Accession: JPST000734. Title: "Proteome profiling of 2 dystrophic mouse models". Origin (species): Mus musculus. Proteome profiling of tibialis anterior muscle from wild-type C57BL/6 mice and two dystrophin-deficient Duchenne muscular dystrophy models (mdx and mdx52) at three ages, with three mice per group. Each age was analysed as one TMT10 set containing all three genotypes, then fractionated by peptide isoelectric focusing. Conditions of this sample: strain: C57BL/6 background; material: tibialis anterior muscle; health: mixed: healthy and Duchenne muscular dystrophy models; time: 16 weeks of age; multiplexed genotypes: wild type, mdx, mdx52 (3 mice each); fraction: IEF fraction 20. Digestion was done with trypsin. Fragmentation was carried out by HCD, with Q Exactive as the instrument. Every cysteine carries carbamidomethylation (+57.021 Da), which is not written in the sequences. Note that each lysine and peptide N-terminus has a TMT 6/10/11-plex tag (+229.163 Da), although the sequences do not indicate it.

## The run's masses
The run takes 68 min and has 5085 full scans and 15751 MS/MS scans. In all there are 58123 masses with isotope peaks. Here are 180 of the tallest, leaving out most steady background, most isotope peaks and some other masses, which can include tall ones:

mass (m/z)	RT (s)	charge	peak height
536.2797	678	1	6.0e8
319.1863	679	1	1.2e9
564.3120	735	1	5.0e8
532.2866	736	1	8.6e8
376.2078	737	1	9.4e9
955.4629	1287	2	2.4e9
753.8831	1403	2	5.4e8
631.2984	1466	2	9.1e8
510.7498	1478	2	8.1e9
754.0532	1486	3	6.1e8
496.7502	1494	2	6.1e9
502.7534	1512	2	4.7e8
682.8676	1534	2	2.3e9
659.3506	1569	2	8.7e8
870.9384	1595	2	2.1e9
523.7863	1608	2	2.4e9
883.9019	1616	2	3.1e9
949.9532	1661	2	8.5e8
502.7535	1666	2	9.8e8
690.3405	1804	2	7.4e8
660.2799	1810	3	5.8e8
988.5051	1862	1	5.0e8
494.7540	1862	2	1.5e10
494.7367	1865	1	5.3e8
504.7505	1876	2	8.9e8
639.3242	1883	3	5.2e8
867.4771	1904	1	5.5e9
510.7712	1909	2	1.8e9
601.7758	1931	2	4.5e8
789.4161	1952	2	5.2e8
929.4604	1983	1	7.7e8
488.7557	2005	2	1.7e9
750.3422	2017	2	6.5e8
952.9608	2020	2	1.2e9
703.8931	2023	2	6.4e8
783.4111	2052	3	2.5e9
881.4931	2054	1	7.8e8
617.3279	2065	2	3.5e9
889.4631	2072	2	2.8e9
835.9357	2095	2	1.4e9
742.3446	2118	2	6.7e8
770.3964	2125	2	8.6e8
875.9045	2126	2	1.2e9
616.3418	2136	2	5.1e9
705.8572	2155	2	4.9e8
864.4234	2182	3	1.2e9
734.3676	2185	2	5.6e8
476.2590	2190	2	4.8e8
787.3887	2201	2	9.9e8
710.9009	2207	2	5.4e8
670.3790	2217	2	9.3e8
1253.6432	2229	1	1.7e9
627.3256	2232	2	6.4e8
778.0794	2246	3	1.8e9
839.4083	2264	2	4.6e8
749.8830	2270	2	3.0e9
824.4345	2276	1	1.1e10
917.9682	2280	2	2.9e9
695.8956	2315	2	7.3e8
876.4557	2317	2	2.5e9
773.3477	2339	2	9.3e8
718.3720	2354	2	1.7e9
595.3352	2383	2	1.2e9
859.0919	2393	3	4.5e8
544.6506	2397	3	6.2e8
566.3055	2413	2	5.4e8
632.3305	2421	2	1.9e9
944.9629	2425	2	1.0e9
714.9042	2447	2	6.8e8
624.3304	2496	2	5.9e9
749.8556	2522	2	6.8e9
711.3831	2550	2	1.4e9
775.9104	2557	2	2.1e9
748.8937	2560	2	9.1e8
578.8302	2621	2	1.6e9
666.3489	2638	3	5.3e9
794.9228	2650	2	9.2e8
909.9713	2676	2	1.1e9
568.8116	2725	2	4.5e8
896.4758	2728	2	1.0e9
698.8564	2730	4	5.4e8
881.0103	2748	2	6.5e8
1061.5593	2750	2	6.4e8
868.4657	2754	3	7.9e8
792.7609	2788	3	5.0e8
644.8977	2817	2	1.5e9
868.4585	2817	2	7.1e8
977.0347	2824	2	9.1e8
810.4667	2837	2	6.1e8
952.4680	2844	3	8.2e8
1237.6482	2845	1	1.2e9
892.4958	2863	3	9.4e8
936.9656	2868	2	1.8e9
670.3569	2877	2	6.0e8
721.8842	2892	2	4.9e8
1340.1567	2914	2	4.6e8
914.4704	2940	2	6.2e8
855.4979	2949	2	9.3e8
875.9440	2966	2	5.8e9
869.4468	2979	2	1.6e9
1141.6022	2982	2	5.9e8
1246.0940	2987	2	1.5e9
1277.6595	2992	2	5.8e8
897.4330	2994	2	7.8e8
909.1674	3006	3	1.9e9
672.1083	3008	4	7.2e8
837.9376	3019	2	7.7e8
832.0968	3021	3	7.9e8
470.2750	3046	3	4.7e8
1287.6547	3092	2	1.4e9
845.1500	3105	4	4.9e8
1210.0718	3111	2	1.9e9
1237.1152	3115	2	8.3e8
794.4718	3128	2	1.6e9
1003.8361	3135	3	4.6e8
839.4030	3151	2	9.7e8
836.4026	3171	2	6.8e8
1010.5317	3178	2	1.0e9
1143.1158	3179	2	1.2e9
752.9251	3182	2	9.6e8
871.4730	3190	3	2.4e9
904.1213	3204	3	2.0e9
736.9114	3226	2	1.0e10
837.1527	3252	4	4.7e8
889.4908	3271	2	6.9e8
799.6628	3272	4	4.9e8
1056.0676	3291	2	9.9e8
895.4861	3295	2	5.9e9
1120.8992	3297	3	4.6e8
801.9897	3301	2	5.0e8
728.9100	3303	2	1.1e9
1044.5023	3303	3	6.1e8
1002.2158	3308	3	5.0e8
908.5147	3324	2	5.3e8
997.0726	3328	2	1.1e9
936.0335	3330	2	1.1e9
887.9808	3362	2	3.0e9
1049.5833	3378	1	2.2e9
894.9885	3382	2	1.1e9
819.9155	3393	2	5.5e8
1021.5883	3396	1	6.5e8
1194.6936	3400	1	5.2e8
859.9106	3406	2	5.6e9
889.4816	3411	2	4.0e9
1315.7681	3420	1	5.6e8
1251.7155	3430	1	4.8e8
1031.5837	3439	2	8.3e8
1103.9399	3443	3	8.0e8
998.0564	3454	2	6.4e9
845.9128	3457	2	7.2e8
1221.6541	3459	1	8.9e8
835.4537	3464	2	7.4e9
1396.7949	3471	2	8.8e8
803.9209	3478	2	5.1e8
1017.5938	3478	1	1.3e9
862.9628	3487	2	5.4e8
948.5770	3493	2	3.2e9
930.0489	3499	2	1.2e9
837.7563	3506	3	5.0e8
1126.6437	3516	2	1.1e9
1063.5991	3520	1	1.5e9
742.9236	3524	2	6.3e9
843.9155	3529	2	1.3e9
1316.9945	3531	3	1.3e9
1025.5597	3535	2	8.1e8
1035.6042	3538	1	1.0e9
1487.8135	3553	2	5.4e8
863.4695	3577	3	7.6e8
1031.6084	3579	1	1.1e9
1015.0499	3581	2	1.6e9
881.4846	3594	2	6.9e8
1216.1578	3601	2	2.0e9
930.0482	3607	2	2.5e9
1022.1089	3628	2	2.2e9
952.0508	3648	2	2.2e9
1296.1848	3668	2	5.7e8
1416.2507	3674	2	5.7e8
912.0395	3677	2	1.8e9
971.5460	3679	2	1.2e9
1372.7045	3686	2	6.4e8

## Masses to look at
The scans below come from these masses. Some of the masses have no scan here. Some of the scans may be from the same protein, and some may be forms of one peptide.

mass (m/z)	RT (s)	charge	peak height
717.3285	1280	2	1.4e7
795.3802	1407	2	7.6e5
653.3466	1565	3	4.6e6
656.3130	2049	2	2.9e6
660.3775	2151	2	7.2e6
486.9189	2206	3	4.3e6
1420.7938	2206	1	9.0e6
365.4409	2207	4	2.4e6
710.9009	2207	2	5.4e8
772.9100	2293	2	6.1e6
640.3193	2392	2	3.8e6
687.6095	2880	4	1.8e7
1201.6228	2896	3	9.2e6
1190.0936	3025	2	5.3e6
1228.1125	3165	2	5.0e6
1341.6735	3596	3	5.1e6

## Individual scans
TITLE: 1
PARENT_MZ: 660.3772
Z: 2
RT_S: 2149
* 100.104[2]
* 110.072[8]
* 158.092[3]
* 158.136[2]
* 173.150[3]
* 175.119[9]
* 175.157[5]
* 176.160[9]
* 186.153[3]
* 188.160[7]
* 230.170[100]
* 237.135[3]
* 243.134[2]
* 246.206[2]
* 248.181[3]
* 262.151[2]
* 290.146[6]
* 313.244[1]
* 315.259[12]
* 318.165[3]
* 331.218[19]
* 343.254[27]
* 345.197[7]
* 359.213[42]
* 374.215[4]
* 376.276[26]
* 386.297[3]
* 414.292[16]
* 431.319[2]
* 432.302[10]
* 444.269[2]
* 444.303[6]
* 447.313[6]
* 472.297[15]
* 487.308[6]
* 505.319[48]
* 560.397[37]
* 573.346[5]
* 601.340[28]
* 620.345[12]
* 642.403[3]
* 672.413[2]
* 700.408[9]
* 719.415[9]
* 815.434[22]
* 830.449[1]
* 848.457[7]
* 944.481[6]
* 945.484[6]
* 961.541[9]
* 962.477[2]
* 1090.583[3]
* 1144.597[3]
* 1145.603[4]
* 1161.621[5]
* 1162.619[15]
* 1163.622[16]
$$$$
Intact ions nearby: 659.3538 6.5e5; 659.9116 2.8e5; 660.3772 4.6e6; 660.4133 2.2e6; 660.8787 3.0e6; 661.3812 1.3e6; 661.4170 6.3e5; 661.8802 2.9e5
Ions assigned: tag ion (230.17); internal-IE (243.13); a1 (331.22); b1 (359.21); y1 (376.28); a2 (444.30); b2 (472.30); y2-H2O (487.31); y2 (505.32); a3 (573.35); b3 (601.34); y3 (620.35); a4 (672.41); b4 (700.41); y4 (719.42); b5 (815.43); y5-H2O (830.45); y5 (848.46); b6 (944.48); b6 isotope (945.48); y6 (961.54)
Call: EIEVDEK (confident, 99%)
Source protein: Xin actin-binding repeat-containing protein 1 (Xirp1, O70373)

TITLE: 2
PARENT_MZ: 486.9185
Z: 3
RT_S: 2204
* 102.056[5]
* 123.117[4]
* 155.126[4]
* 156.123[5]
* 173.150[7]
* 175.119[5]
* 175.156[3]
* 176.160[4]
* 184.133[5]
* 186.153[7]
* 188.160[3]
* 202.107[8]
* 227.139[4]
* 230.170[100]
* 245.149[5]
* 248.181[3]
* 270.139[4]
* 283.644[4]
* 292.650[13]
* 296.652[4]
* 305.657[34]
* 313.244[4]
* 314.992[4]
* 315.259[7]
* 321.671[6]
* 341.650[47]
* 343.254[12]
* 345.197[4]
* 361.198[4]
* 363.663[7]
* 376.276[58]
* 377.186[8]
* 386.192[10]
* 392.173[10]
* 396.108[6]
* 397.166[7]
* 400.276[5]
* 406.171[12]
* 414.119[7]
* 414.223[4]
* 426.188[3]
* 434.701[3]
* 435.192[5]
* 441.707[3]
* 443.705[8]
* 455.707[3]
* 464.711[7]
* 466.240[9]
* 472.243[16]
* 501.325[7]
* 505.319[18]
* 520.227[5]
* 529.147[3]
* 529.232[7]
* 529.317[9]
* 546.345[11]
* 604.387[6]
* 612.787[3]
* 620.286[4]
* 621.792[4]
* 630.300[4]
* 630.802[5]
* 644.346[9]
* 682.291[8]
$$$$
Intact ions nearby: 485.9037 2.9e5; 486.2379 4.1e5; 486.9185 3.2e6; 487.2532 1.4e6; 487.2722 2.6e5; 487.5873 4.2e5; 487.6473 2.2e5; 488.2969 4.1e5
Ions assigned: imm E (102.06); tag ion (230.17); a1 (315.26); y3^2+ (321.67); b1 (343.25); y1 (376.28); y4-H2O^2+ (377.19); y4^2+ (386.19); y5-H2O^2+ (434.70); y5-NH3^2+ (435.19); y5^2+ (443.71)
Call: LTEDEVEK plus a calcium ion in place of two protons (+37.947 Da), site not determined (probable, 90%)
Source protein: Myosin light chain 3 (Myl3, P09542)

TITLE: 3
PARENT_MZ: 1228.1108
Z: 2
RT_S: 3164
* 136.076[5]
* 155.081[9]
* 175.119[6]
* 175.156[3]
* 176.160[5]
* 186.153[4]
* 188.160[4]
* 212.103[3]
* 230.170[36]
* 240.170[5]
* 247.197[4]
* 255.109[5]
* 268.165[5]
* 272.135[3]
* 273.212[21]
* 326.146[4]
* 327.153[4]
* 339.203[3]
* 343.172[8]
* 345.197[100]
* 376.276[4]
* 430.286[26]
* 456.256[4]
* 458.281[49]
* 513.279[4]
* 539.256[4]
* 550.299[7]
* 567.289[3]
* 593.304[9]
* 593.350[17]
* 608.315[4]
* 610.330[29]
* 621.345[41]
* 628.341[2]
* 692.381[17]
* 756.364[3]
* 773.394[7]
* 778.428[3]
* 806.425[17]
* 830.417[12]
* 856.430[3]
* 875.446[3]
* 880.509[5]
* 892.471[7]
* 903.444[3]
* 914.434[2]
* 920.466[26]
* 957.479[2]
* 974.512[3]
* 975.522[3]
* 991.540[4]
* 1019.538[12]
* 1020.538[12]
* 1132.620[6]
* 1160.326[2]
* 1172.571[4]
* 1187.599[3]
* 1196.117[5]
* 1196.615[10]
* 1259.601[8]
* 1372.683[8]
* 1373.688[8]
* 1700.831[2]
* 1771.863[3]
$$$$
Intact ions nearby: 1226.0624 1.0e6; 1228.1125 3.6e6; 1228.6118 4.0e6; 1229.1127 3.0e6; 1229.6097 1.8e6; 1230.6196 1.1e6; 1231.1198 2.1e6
Ions assigned: imm Y (136.08); internal-PG (155.08); y1 (175.12); tag ion (230.17); y2-NH3 (255.11); internal-PGI (268.17); y2 (272.14); y3-NH3 (326.15); internal-PGIA (339.20); y3 (343.17); b1 (345.20); a2 (430.29); y4 (456.26); b2 (458.28); y5 (513.28); y6-NH3 (593.30); a3 (593.35); y6 (610.33); b3 (621.35); b4 (692.38); y7-NH3 (756.36); y7 (773.39); a5 (778.43); b5 (806.43); y8-CH4SO (856.43); a6 (892.47); b6-NH3 (903.44); b6 (920.47); y9-CH4SO (957.48); a7 (991.54); b7 (1019.54); b7 isotope (1020.54); b8 (1132.62); y12-CH4SO (1172.57); p-CH4SO^2+ (1196.12); p-CH4SO^2+ isotope (1196.62); y13-CH4SO (1259.60); y14-CH4SO (1372.68); y14-CH4SO isotope (1373.69)
Call: DLYANNVLSGGTTM(ox)YPGIAD(-h2o)R (probable, 90%)
Source protein: Actin, aortic smooth muscle (Acta2, P62737) (or a close relative)

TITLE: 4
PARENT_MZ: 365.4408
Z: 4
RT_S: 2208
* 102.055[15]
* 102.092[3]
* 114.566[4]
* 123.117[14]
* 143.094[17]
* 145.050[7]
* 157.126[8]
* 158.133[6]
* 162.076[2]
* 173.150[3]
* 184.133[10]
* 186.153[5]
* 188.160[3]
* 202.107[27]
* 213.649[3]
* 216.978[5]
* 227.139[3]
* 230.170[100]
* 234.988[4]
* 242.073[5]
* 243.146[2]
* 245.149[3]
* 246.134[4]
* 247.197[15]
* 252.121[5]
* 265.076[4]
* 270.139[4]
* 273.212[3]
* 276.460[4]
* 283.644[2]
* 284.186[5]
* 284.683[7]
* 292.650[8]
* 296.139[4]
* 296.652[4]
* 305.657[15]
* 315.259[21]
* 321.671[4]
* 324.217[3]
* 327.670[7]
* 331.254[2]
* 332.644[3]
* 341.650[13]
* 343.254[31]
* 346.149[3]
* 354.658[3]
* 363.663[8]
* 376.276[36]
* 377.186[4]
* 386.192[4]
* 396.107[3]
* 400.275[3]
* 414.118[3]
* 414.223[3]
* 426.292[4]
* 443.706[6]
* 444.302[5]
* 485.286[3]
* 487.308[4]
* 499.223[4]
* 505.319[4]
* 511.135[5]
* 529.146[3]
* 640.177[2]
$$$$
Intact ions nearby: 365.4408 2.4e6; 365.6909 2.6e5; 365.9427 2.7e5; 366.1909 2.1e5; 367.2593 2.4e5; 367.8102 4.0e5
Same neutral mass as scan 2, in a different charge state and at about the same time. The peaks in common include that scan's b1, y1, y3^2+, y4^2+ and y5^2+.
Ions assigned: imm E (102.06); tag ion (230.17); a1 (315.26); y3^2+ (321.67); b1 (343.25); y1 (376.28); y4-H2O^2+ (377.19); y4^2+ (386.19); internal-EVE(ca) (396.11); b2-H2O (426.29); y5^2+ (443.71); b2 (444.30); y6-H2O^2+ (499.22); internal-DEVE(ca) (511.14)
Call: LTEDEVEK and a calcium ion in place of two protons (+37.947 Da), position not fixed by the fragments (probable, 90%)
Source protein: Myosin light chain 3 (Myl3, P09542)

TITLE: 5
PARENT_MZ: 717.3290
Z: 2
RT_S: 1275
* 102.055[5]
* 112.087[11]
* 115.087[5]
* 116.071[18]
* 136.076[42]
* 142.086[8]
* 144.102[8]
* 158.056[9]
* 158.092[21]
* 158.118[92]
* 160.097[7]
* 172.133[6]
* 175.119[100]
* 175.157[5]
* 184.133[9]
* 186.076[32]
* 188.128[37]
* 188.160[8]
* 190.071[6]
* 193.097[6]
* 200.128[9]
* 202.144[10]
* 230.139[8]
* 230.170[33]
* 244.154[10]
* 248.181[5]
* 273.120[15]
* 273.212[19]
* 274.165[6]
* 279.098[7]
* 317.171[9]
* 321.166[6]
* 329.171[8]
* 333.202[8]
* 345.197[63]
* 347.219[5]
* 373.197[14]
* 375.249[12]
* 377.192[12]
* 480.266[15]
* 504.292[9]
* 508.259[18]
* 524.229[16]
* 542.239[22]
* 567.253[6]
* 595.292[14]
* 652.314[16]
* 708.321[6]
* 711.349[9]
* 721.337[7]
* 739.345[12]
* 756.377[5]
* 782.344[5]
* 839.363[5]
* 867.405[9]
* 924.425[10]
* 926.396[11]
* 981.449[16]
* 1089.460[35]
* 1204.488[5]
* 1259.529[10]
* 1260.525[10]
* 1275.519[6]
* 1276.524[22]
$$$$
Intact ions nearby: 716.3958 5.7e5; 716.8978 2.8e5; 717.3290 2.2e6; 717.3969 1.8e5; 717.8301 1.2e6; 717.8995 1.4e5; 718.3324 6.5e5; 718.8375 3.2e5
Ions assigned: imm R-NH3 (112.09); imm Y (136.08); y1-NH3 (158.09); y1 (175.12); tag ion (230.17); y2-NH3 (273.12); internal-YD (279.10); b1 (345.20); a2 (480.27); b2 (508.26); y5 (567.25); b3 (595.29); b4 (652.31); p-H2O^2+ (708.32); a5 (711.35); b5-H2O (721.34); b5 (739.35); y7 (782.34); y8 (839.36); b6 (867.41); b7 (924.43); y9 (926.40); b8 (981.45); y10 (1089.46); b10 (1259.53); b10 isotope (1260.53)
Call: DYSGSQGGYDR (confident, 99%)
Source protein: RNA-binding protein 3 (Rbm3, O89086)

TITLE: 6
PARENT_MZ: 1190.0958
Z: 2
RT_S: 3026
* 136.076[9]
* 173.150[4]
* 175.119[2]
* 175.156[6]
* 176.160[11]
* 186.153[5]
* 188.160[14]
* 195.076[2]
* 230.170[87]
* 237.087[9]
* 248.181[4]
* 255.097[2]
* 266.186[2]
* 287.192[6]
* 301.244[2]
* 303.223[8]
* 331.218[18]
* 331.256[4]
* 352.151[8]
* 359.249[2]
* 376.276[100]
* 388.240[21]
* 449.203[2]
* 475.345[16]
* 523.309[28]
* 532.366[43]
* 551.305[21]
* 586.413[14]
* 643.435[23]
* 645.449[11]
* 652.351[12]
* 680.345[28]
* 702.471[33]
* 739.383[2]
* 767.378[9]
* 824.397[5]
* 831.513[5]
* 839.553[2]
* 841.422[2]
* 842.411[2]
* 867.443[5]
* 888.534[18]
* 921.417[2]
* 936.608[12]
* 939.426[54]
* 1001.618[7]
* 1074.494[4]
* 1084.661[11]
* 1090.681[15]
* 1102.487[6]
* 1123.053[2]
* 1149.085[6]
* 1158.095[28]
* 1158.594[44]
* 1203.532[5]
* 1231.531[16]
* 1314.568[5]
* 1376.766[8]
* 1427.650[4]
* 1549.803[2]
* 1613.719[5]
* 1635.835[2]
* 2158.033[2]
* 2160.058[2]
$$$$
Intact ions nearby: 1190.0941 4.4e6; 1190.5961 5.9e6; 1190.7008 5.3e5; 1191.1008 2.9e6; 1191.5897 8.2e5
Ions assigned: imm Y (136.08); tag ion (230.17); a1 (303.22); b1 (331.22); y1-NH3 (359.25); y1 (376.28); b2 (388.24); y2 (475.35); a3 (523.31); y3 (532.37); b3 (551.31); y4 (645.45); a4 (652.35); b4 (680.35); y5 (702.47); a5 (739.38); b5 (767.38); b6 (824.40); y6 (831.51); y14-H2O^2+ (841.42); y7 (888.53); b7-H2O (921.42); b7 (939.43); y8 (1001.62); a8 (1074.49); y9-CH4SO (1084.66); b8 (1102.49); p-CH4SO^2+ (1158.10); p-CH4SO^2+ isotope (1158.59); a9 (1203.53); b9 (1231.53); b10-CH4SO (1314.57); y11-CH4SO (1376.77); b11-CH4SO (1427.65); b13-CH4SO (1613.72); y14-CH4SO (1635.84)
Call: TGYESGDYEM(ox)LGEGLGVK (confident, 99%)
Source protein: Dynactin subunit 2 (Dctn2, Q99KJ8)

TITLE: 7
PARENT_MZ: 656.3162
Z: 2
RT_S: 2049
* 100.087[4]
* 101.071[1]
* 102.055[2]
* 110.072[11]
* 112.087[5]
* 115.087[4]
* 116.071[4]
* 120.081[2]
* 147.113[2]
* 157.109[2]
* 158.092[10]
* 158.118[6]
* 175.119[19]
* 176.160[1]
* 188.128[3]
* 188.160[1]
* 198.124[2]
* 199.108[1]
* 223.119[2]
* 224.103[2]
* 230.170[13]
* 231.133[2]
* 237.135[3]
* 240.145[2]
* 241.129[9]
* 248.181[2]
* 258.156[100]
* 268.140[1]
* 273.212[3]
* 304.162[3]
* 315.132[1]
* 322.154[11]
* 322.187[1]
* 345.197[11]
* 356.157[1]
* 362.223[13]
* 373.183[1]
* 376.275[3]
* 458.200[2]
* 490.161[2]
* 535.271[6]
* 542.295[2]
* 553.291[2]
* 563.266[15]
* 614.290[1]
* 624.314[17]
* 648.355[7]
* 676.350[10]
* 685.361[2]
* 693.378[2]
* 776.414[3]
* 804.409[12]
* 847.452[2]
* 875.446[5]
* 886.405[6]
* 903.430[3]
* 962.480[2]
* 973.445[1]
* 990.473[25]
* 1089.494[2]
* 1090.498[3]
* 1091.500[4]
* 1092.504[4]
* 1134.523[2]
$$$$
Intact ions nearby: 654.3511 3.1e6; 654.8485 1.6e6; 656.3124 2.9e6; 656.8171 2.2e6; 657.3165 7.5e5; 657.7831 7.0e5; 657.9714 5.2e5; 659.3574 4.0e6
Ions assigned: imm Q (101.07); imm R-NH3 (112.09); y1-H2O (157.11); y1-NH3 (158.09); y1 (175.12); tag ion (230.17); y2-CH4SO (258.16); internal-QAD (315.13); y2 (322.15); b1 (345.20); y3-CH4SO (373.18); a2 (535.27); b2 (563.27); p-CH4SO^2+ (624.31); a3 (648.36); b3 (676.35); y6-CH4SO (685.36); a4 (776.41); b4 (804.41); a5 (847.45); b5 (875.45); y7-CH4SO (903.43); a6 (962.48); b6-NH3 (973.45); b6 (990.47)
Call: DW(diox)LQADM(ox)R (probable, 90%)
Source protein: Solute carrier family 12 member 2 (Slc12a2, P55012)

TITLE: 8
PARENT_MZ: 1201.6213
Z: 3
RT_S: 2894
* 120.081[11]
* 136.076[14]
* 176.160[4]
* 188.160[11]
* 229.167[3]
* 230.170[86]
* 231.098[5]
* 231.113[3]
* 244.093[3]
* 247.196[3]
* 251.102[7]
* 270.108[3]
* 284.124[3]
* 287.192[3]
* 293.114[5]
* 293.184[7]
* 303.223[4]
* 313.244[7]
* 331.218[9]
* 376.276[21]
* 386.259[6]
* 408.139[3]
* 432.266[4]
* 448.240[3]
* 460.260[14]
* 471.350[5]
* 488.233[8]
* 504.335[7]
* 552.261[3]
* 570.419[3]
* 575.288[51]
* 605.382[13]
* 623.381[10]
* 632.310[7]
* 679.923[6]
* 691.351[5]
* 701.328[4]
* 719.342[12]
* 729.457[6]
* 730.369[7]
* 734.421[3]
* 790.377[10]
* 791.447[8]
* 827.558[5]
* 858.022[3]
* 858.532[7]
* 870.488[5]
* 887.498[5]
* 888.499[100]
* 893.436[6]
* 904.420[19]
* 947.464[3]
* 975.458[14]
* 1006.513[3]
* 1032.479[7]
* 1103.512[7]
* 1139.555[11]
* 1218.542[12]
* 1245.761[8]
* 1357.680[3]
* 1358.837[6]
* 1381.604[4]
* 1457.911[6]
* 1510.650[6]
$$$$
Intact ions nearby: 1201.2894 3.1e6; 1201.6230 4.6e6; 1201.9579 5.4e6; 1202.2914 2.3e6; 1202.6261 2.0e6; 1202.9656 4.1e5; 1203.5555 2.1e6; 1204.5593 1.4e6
Ions assigned: imm F (120.08); imm Y (136.08); tag ion (230.17); internal-TE (231.10); internal-GAD (244.09); internal-PGE (284.12); internal-YE (293.11); a1 (303.22); b1 (331.22); y1 (376.28); internal-DYE (408.14); a2 (432.27); b2 (460.26); internal-LK (471.35); y2 (504.34); internal-VLK (570.42); b3 (575.29); y3 (605.38); y7^2+ (623.38); b4 (632.31); y8^2+ (679.92); a5 (691.35); b5-H2O (701.33); b5 (719.34); y9^2+ (729.46); y4 (734.42); b6 (790.38); y5 (791.45); y12^2+ (858.02); y12^2+ isotope (858.53); y6-H2O (870.49); y6 (888.50); b7 (904.42); a8 (947.46); b8 (975.46); b9 (1032.48); b10 (1103.51); b11 (1218.54); y7 (1245.76); b22^2+ (1357.68); y8 (1358.84); b12 (1381.60); y9 (1457.91); b13 (1510.65)
Call: TEDGSANAGADYEFTEGTVVLKPGETQK isolated at M+1 (confident, 99%)
Source protein: Sodium/calcium exchanger 3 (Slc8a3, S4R2P9)

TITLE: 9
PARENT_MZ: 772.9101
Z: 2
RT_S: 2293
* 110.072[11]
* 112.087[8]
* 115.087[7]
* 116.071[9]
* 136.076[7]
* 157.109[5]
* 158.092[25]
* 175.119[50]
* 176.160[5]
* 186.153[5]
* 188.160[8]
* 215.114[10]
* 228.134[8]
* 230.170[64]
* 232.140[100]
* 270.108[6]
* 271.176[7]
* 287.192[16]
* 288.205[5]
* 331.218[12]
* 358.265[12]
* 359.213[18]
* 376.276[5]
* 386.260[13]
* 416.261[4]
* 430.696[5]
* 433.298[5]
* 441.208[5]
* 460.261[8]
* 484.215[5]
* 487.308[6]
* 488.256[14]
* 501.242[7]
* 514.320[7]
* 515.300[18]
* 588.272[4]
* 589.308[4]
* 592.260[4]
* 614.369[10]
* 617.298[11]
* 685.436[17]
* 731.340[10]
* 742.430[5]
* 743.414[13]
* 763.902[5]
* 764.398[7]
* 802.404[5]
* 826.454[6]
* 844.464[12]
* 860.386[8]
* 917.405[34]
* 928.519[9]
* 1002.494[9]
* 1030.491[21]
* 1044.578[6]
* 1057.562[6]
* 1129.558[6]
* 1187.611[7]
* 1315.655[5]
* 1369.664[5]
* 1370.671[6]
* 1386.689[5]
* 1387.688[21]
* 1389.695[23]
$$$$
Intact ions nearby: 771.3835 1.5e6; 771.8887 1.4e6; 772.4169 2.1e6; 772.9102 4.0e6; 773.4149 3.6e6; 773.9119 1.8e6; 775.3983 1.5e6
Ions assigned: imm R-NH3 (112.09); y1-H2O (157.11); y1-NH3 (158.09); y1 (175.12); tag ion (230.17); y2-NH3 (271.18); y2 (288.21); a1 (331.22); b1 (359.21); y3 (416.26); a2 (460.26); b2 (488.26); a3 (589.31); b3 (617.30); y6 (685.44); b4 (731.34); p-H2O^2+ (763.90); p-NH3^2+ (764.40); b5 (860.39); b6 (917.41); y8 (928.52); a7 (1002.49); b7 (1030.49); y9 (1057.56); b8 (1129.56)
Call: EEENEGIVQLR (confident, 99%)
Source protein: Cullin-5 (Cul5, Q9D5V5)

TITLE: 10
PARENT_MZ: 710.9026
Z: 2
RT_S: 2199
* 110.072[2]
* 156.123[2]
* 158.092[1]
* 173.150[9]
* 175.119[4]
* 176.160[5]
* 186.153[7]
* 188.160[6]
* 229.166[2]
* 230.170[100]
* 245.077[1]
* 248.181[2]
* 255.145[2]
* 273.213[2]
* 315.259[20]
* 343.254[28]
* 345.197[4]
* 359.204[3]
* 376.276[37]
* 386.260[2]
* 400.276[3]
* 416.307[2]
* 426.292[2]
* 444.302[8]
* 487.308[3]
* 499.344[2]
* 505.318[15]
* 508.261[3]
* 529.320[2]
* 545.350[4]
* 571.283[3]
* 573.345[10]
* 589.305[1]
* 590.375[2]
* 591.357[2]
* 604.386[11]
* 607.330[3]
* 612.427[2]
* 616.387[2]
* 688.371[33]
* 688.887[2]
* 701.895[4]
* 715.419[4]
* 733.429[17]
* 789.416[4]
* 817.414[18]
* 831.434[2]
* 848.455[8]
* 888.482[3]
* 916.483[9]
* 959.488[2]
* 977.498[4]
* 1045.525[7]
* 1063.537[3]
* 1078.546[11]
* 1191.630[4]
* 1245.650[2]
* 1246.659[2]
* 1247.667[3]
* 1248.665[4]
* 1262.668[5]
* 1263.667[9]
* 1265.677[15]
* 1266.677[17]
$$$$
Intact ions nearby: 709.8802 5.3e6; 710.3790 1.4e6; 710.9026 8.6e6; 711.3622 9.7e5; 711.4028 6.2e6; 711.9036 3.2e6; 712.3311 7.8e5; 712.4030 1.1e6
Against scan 4, the neutral mass is about 37.94 Da lighter. Shared peaks include scan 4's b1, b2 and y1.
Ions assigned: tag ion (230.17); internal-ED (245.08); a1 (315.26); b1 (343.25); y1 (376.28); a2 (416.31); b2-H2O (426.29); b2 (444.30); y2-H2O (487.31); y2 (505.32); a3 (545.35); b3 (573.35); y3 (604.39); b4 (688.37); p-H2O^2+ (701.90); y4-H2O (715.42); y4 (733.43); a5 (789.42); b5 (817.41); y5-NH3 (831.43); y5 (848.46); a6 (888.48); b6 (916.48); y6-H2O (959.49); y6 (977.50); b7 (1045.53); y7 (1078.55)
Call: LTEDEVEK (confident, 99%)
Source protein: Myosin light chain 3 (Myl3, P09542)

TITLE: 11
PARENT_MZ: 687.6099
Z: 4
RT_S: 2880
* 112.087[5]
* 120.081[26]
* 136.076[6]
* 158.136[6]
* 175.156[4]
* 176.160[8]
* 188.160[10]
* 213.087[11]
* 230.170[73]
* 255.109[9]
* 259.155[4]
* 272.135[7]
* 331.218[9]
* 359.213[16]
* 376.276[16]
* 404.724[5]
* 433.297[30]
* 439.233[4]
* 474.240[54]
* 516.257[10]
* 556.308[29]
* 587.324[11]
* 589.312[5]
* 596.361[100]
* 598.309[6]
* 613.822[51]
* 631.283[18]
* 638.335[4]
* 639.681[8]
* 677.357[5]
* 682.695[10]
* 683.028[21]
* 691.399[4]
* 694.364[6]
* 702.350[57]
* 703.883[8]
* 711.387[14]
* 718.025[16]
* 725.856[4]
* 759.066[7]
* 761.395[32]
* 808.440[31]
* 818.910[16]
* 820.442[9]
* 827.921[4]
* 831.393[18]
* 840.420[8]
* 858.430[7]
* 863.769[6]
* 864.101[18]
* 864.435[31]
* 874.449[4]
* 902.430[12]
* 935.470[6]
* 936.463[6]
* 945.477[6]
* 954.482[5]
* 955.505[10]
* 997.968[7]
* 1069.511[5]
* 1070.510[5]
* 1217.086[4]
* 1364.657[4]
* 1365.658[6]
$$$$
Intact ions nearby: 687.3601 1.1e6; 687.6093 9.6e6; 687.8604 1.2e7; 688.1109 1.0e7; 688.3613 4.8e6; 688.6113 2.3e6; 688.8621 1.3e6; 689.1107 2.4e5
Ions assigned: imm R-NH3 (112.09); imm F (120.08); imm Y (136.08); internal-PD (213.09); tag ion (230.17); internal-DR (272.14); a1 (331.22); b1 (359.21); y1 (376.28); y5^2+ (404.72); y2 (433.30); b2 (474.24); internal-DRFP (516.26); y7^2+ (556.31); b3 (587.32); y3 (596.36); b11^3+ (598.31); y8^2+ (613.82); y12^3+ (639.68); y13^3+ (682.70); y13^3+ isotope (683.03); internal-AFKD (691.40); y4-NH3 (694.36); b4 (702.35); b8^2+ (703.88); y4 (711.39); b14^3+ (718.03); b9^2+ (761.40); y5 (808.44); b10^2+ (818.91); b5 (831.39); b6 (902.43); y6 (955.51)
Call: EDLDEAFKDDRFPDYGK (confident, 99%)
Source protein: Tensin-1 (Tns1, E9Q0S6)

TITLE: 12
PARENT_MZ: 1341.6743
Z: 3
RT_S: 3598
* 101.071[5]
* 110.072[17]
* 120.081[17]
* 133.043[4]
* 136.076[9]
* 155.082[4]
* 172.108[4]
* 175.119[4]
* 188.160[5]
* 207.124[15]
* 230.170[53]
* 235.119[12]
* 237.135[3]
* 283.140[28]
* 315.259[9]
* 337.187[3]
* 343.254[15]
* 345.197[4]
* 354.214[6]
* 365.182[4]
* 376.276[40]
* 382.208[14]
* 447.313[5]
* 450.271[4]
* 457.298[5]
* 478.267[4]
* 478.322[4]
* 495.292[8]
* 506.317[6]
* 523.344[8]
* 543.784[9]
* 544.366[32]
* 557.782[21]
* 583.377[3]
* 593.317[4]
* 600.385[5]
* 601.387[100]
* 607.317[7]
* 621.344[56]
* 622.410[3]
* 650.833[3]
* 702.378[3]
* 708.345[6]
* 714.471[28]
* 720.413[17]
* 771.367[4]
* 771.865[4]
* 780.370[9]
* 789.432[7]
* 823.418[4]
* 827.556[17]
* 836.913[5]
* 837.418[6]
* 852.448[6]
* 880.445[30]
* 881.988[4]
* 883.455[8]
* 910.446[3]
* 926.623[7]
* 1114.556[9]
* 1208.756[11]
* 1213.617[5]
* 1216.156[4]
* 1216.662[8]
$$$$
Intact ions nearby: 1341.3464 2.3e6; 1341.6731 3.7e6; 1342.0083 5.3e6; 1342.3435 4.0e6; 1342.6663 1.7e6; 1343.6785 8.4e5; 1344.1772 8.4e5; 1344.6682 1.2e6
Ions assigned: imm Q (101.07); imm H (110.07); imm F (120.08); imm C(cam) (133.04); imm Y (136.08); internal-PG (155.08); internal-PH-CO (207.12); tag ion (230.17); internal-PH (235.12); internal-HV (237.14); internal-PGQ (283.14); a1 (315.26); b1 (343.25); y1 (376.28); internal-PGQV (382.21); y2 (447.31); a2 (478.32); internal-PGQVL (495.29); b2 (506.32); y3 (544.37); b7^2+ (557.78); y4-H2O (583.38); y4 (601.39); b8^2+ (607.32); b3 (621.34); b9^2+ (650.83); b10^2+ (708.35); y5 (714.47); b4 (720.41); b12-H2O^2+ (771.37); b12-H2O^2+ isotope (771.87); b12^2+ (780.37); y6 (827.56); b13^2+ (836.91); b13^2+ isotope (837.42); a5 (852.45); b5 (880.45); b14^2+ (910.45); y7 (926.62); b7 (1114.56); y10 (1208.76); b8 (1213.62)
Call: LYDVCPHVSDSGLFFDDSYGFYPGQVLIGPAK isolated at M+1 (confident, 99%)
Source protein: (E3-independent) E2 ubiquitin-conjugating enzyme UBE2O (Ube2o, Q6ZPJ3)

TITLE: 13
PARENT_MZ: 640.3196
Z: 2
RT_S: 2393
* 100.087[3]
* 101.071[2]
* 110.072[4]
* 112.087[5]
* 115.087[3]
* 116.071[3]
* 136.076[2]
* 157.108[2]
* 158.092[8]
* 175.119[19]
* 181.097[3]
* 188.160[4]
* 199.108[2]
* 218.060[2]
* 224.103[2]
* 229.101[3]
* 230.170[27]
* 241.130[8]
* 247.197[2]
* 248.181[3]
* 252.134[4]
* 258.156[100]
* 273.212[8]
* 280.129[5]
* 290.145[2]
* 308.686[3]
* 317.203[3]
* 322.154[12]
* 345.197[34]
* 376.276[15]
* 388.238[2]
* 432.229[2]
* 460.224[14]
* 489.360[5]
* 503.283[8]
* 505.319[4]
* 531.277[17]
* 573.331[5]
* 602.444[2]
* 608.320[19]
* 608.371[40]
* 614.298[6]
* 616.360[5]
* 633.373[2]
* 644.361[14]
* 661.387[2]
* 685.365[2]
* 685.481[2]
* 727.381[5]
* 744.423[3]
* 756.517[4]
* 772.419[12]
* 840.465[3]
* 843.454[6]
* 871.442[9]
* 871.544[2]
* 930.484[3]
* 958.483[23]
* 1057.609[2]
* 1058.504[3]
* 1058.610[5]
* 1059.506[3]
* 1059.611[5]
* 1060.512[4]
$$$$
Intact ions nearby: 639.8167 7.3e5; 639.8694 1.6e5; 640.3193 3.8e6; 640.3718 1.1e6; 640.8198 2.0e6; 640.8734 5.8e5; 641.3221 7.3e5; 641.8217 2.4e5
Relative to scan 7, the neutral mass is about 31.99 Da lighter. The peaks in common include scan 7's b1, y1 and y2. Moved by the same mass: that scan's b2 to 531.28, b3 to 644.36, b4 to 772.42, b5 to 843.45, b6 to 958.48.
Ions assigned: imm Q (101.07); imm R-NH3 (112.09); y1-H2O (157.11); y1-NH3 (158.09); y1 (175.12); tag ion (230.17); y2-CH4SO (258.16); a1 (317.20); y2 (322.15); b1 (345.20); a2 (503.28); b2 (531.28); p-CH4SO^2+ (608.32); a3 (616.36); b3 (644.36); y6-CH4SO (685.37); a4 (744.42); b4 (772.42); b5 (843.45); y7-CH4SO (871.44); a6 (930.48); b6 (958.48)
Call: DWLQADM(ox)R (confident, 99%)
Source protein: Solute carrier family 12 member 2 (Slc12a2, P55012)

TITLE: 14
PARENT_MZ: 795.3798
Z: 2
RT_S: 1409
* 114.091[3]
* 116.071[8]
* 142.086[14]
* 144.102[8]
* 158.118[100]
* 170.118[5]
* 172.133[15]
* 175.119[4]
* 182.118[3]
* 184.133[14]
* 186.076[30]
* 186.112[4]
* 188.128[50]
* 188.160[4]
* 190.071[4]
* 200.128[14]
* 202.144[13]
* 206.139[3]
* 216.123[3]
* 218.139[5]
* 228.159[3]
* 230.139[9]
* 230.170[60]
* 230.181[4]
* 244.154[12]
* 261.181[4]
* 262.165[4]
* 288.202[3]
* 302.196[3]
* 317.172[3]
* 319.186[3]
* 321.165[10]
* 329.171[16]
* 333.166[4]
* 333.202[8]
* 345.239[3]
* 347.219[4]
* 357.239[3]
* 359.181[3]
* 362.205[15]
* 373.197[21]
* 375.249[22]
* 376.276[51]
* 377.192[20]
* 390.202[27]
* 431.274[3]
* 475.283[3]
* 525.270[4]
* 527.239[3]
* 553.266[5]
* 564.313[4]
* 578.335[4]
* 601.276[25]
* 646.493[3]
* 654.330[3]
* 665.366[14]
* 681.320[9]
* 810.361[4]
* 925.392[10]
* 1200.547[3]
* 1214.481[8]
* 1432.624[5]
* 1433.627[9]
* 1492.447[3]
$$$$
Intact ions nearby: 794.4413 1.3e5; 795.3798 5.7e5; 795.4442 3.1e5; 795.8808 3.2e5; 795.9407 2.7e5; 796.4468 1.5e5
Ions assigned: tag ion (230.17); a1 (362.21); y1 (376.28); b1 (390.20); a2 (525.27); b2 (553.27); y3 (578.34); y4 (665.37); b3 (681.32); b4 (810.36); b5 (925.39); y8 (1200.55); b8 (1214.48)
Call: CYQEDSSDK (confident, 99%)
Source protein: Lysine-specific demethylase 2A (Kdm2a, P59997)

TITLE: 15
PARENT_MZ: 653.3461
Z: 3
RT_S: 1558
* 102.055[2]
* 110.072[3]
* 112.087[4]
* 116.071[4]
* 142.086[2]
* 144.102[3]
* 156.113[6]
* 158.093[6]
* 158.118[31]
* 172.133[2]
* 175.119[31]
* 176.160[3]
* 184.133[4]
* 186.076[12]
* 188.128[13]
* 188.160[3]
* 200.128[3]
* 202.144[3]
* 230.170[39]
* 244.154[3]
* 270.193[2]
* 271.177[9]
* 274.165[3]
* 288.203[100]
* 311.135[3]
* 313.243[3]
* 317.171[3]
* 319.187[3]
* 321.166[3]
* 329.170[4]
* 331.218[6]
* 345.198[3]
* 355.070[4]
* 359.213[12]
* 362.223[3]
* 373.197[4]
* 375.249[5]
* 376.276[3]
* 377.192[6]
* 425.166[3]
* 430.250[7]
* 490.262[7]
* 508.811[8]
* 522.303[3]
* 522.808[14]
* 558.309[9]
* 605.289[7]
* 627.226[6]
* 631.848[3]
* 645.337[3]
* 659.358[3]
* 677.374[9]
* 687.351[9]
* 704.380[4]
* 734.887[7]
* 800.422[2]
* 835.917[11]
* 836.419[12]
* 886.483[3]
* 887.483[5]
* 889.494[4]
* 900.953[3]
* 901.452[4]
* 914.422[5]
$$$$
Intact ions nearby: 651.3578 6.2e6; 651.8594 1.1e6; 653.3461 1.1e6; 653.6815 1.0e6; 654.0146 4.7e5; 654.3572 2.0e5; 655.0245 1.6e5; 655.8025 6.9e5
Ions assigned: imm E (102.06); imm R-NH3 (112.09); y1-NH3 (158.09); y1 (175.12); tag ion (230.17); y2-H2O (270.19); y2-NH3 (271.18); y2 (288.20); a1 (331.22); b1 (359.21); internal-PPDD (425.17); b2 (430.25); y4 (490.26); b5^2+ (522.81); b3 (558.31); y5 (605.29); internal-PPDDSD (627.23); a4 (659.36); b8^2+ (677.37); b4 (687.35); b9^2+ (734.89); b11^2+ (835.92); b11^2+ isotope (836.42); y8 (914.42)
Call: EAQEKPPDDSDLR (confident, 99%)
Source protein: Rho GTPase-activating protein 18 (Arhgap18, Q8K0Q5)

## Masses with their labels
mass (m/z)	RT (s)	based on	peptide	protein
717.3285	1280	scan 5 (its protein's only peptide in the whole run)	DYSGSQGGYDR	Rbm3 (rests on one peptide)
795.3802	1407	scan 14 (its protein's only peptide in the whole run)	CYQEDSSDK	Kdm2a (rests on one peptide)
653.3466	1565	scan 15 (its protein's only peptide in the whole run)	EAQEKPPDDSDLR	Arhgap18 (rests on one peptide)
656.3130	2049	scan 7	DW(diox)LQADM(ox)R	Slc12a2
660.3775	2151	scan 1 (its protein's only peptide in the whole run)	EIEVDEK	Xirp1 (rests on one peptide)
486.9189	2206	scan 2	LTEDEVEK with a calcium ion in place of two protons (+37.947 Da) (unlocalised)	Myl3
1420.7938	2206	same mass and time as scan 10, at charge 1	LTEDEVEK	Myl3
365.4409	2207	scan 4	LTEDEVEK with a calcium ion in place of two protons (+37.947 Da); the site is not settled	Myl3
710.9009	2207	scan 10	LTEDEVEK	Myl3
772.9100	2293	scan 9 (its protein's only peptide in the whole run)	EEENEGIVQLR	Cul5 (rests on one peptide)
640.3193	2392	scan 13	DWLQADM(ox)R	Slc12a2
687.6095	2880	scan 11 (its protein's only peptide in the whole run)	EDLDEAFKDDRFPDYGK	Tns1 (rests on one peptide)
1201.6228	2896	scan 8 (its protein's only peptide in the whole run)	TEDGSANAGADYEFTEGTVVLKPGETQK isolated at M+1	Slc8a3 (rests on one peptide)
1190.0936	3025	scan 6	TGYESGDYEM(ox)LGEGLGVK	Dctn2
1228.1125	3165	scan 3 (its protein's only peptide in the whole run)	DLYANNVLSGGTTM(ox)YPGIAD(-h2o)R	Acta2 (or a close relative) (rests on one peptide)
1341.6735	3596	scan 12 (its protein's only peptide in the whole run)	LYDVCPHVSDSGLFFDDSYGFYPGQVLIGPAK isolated at M+1	Ube2o (rests on one peptide)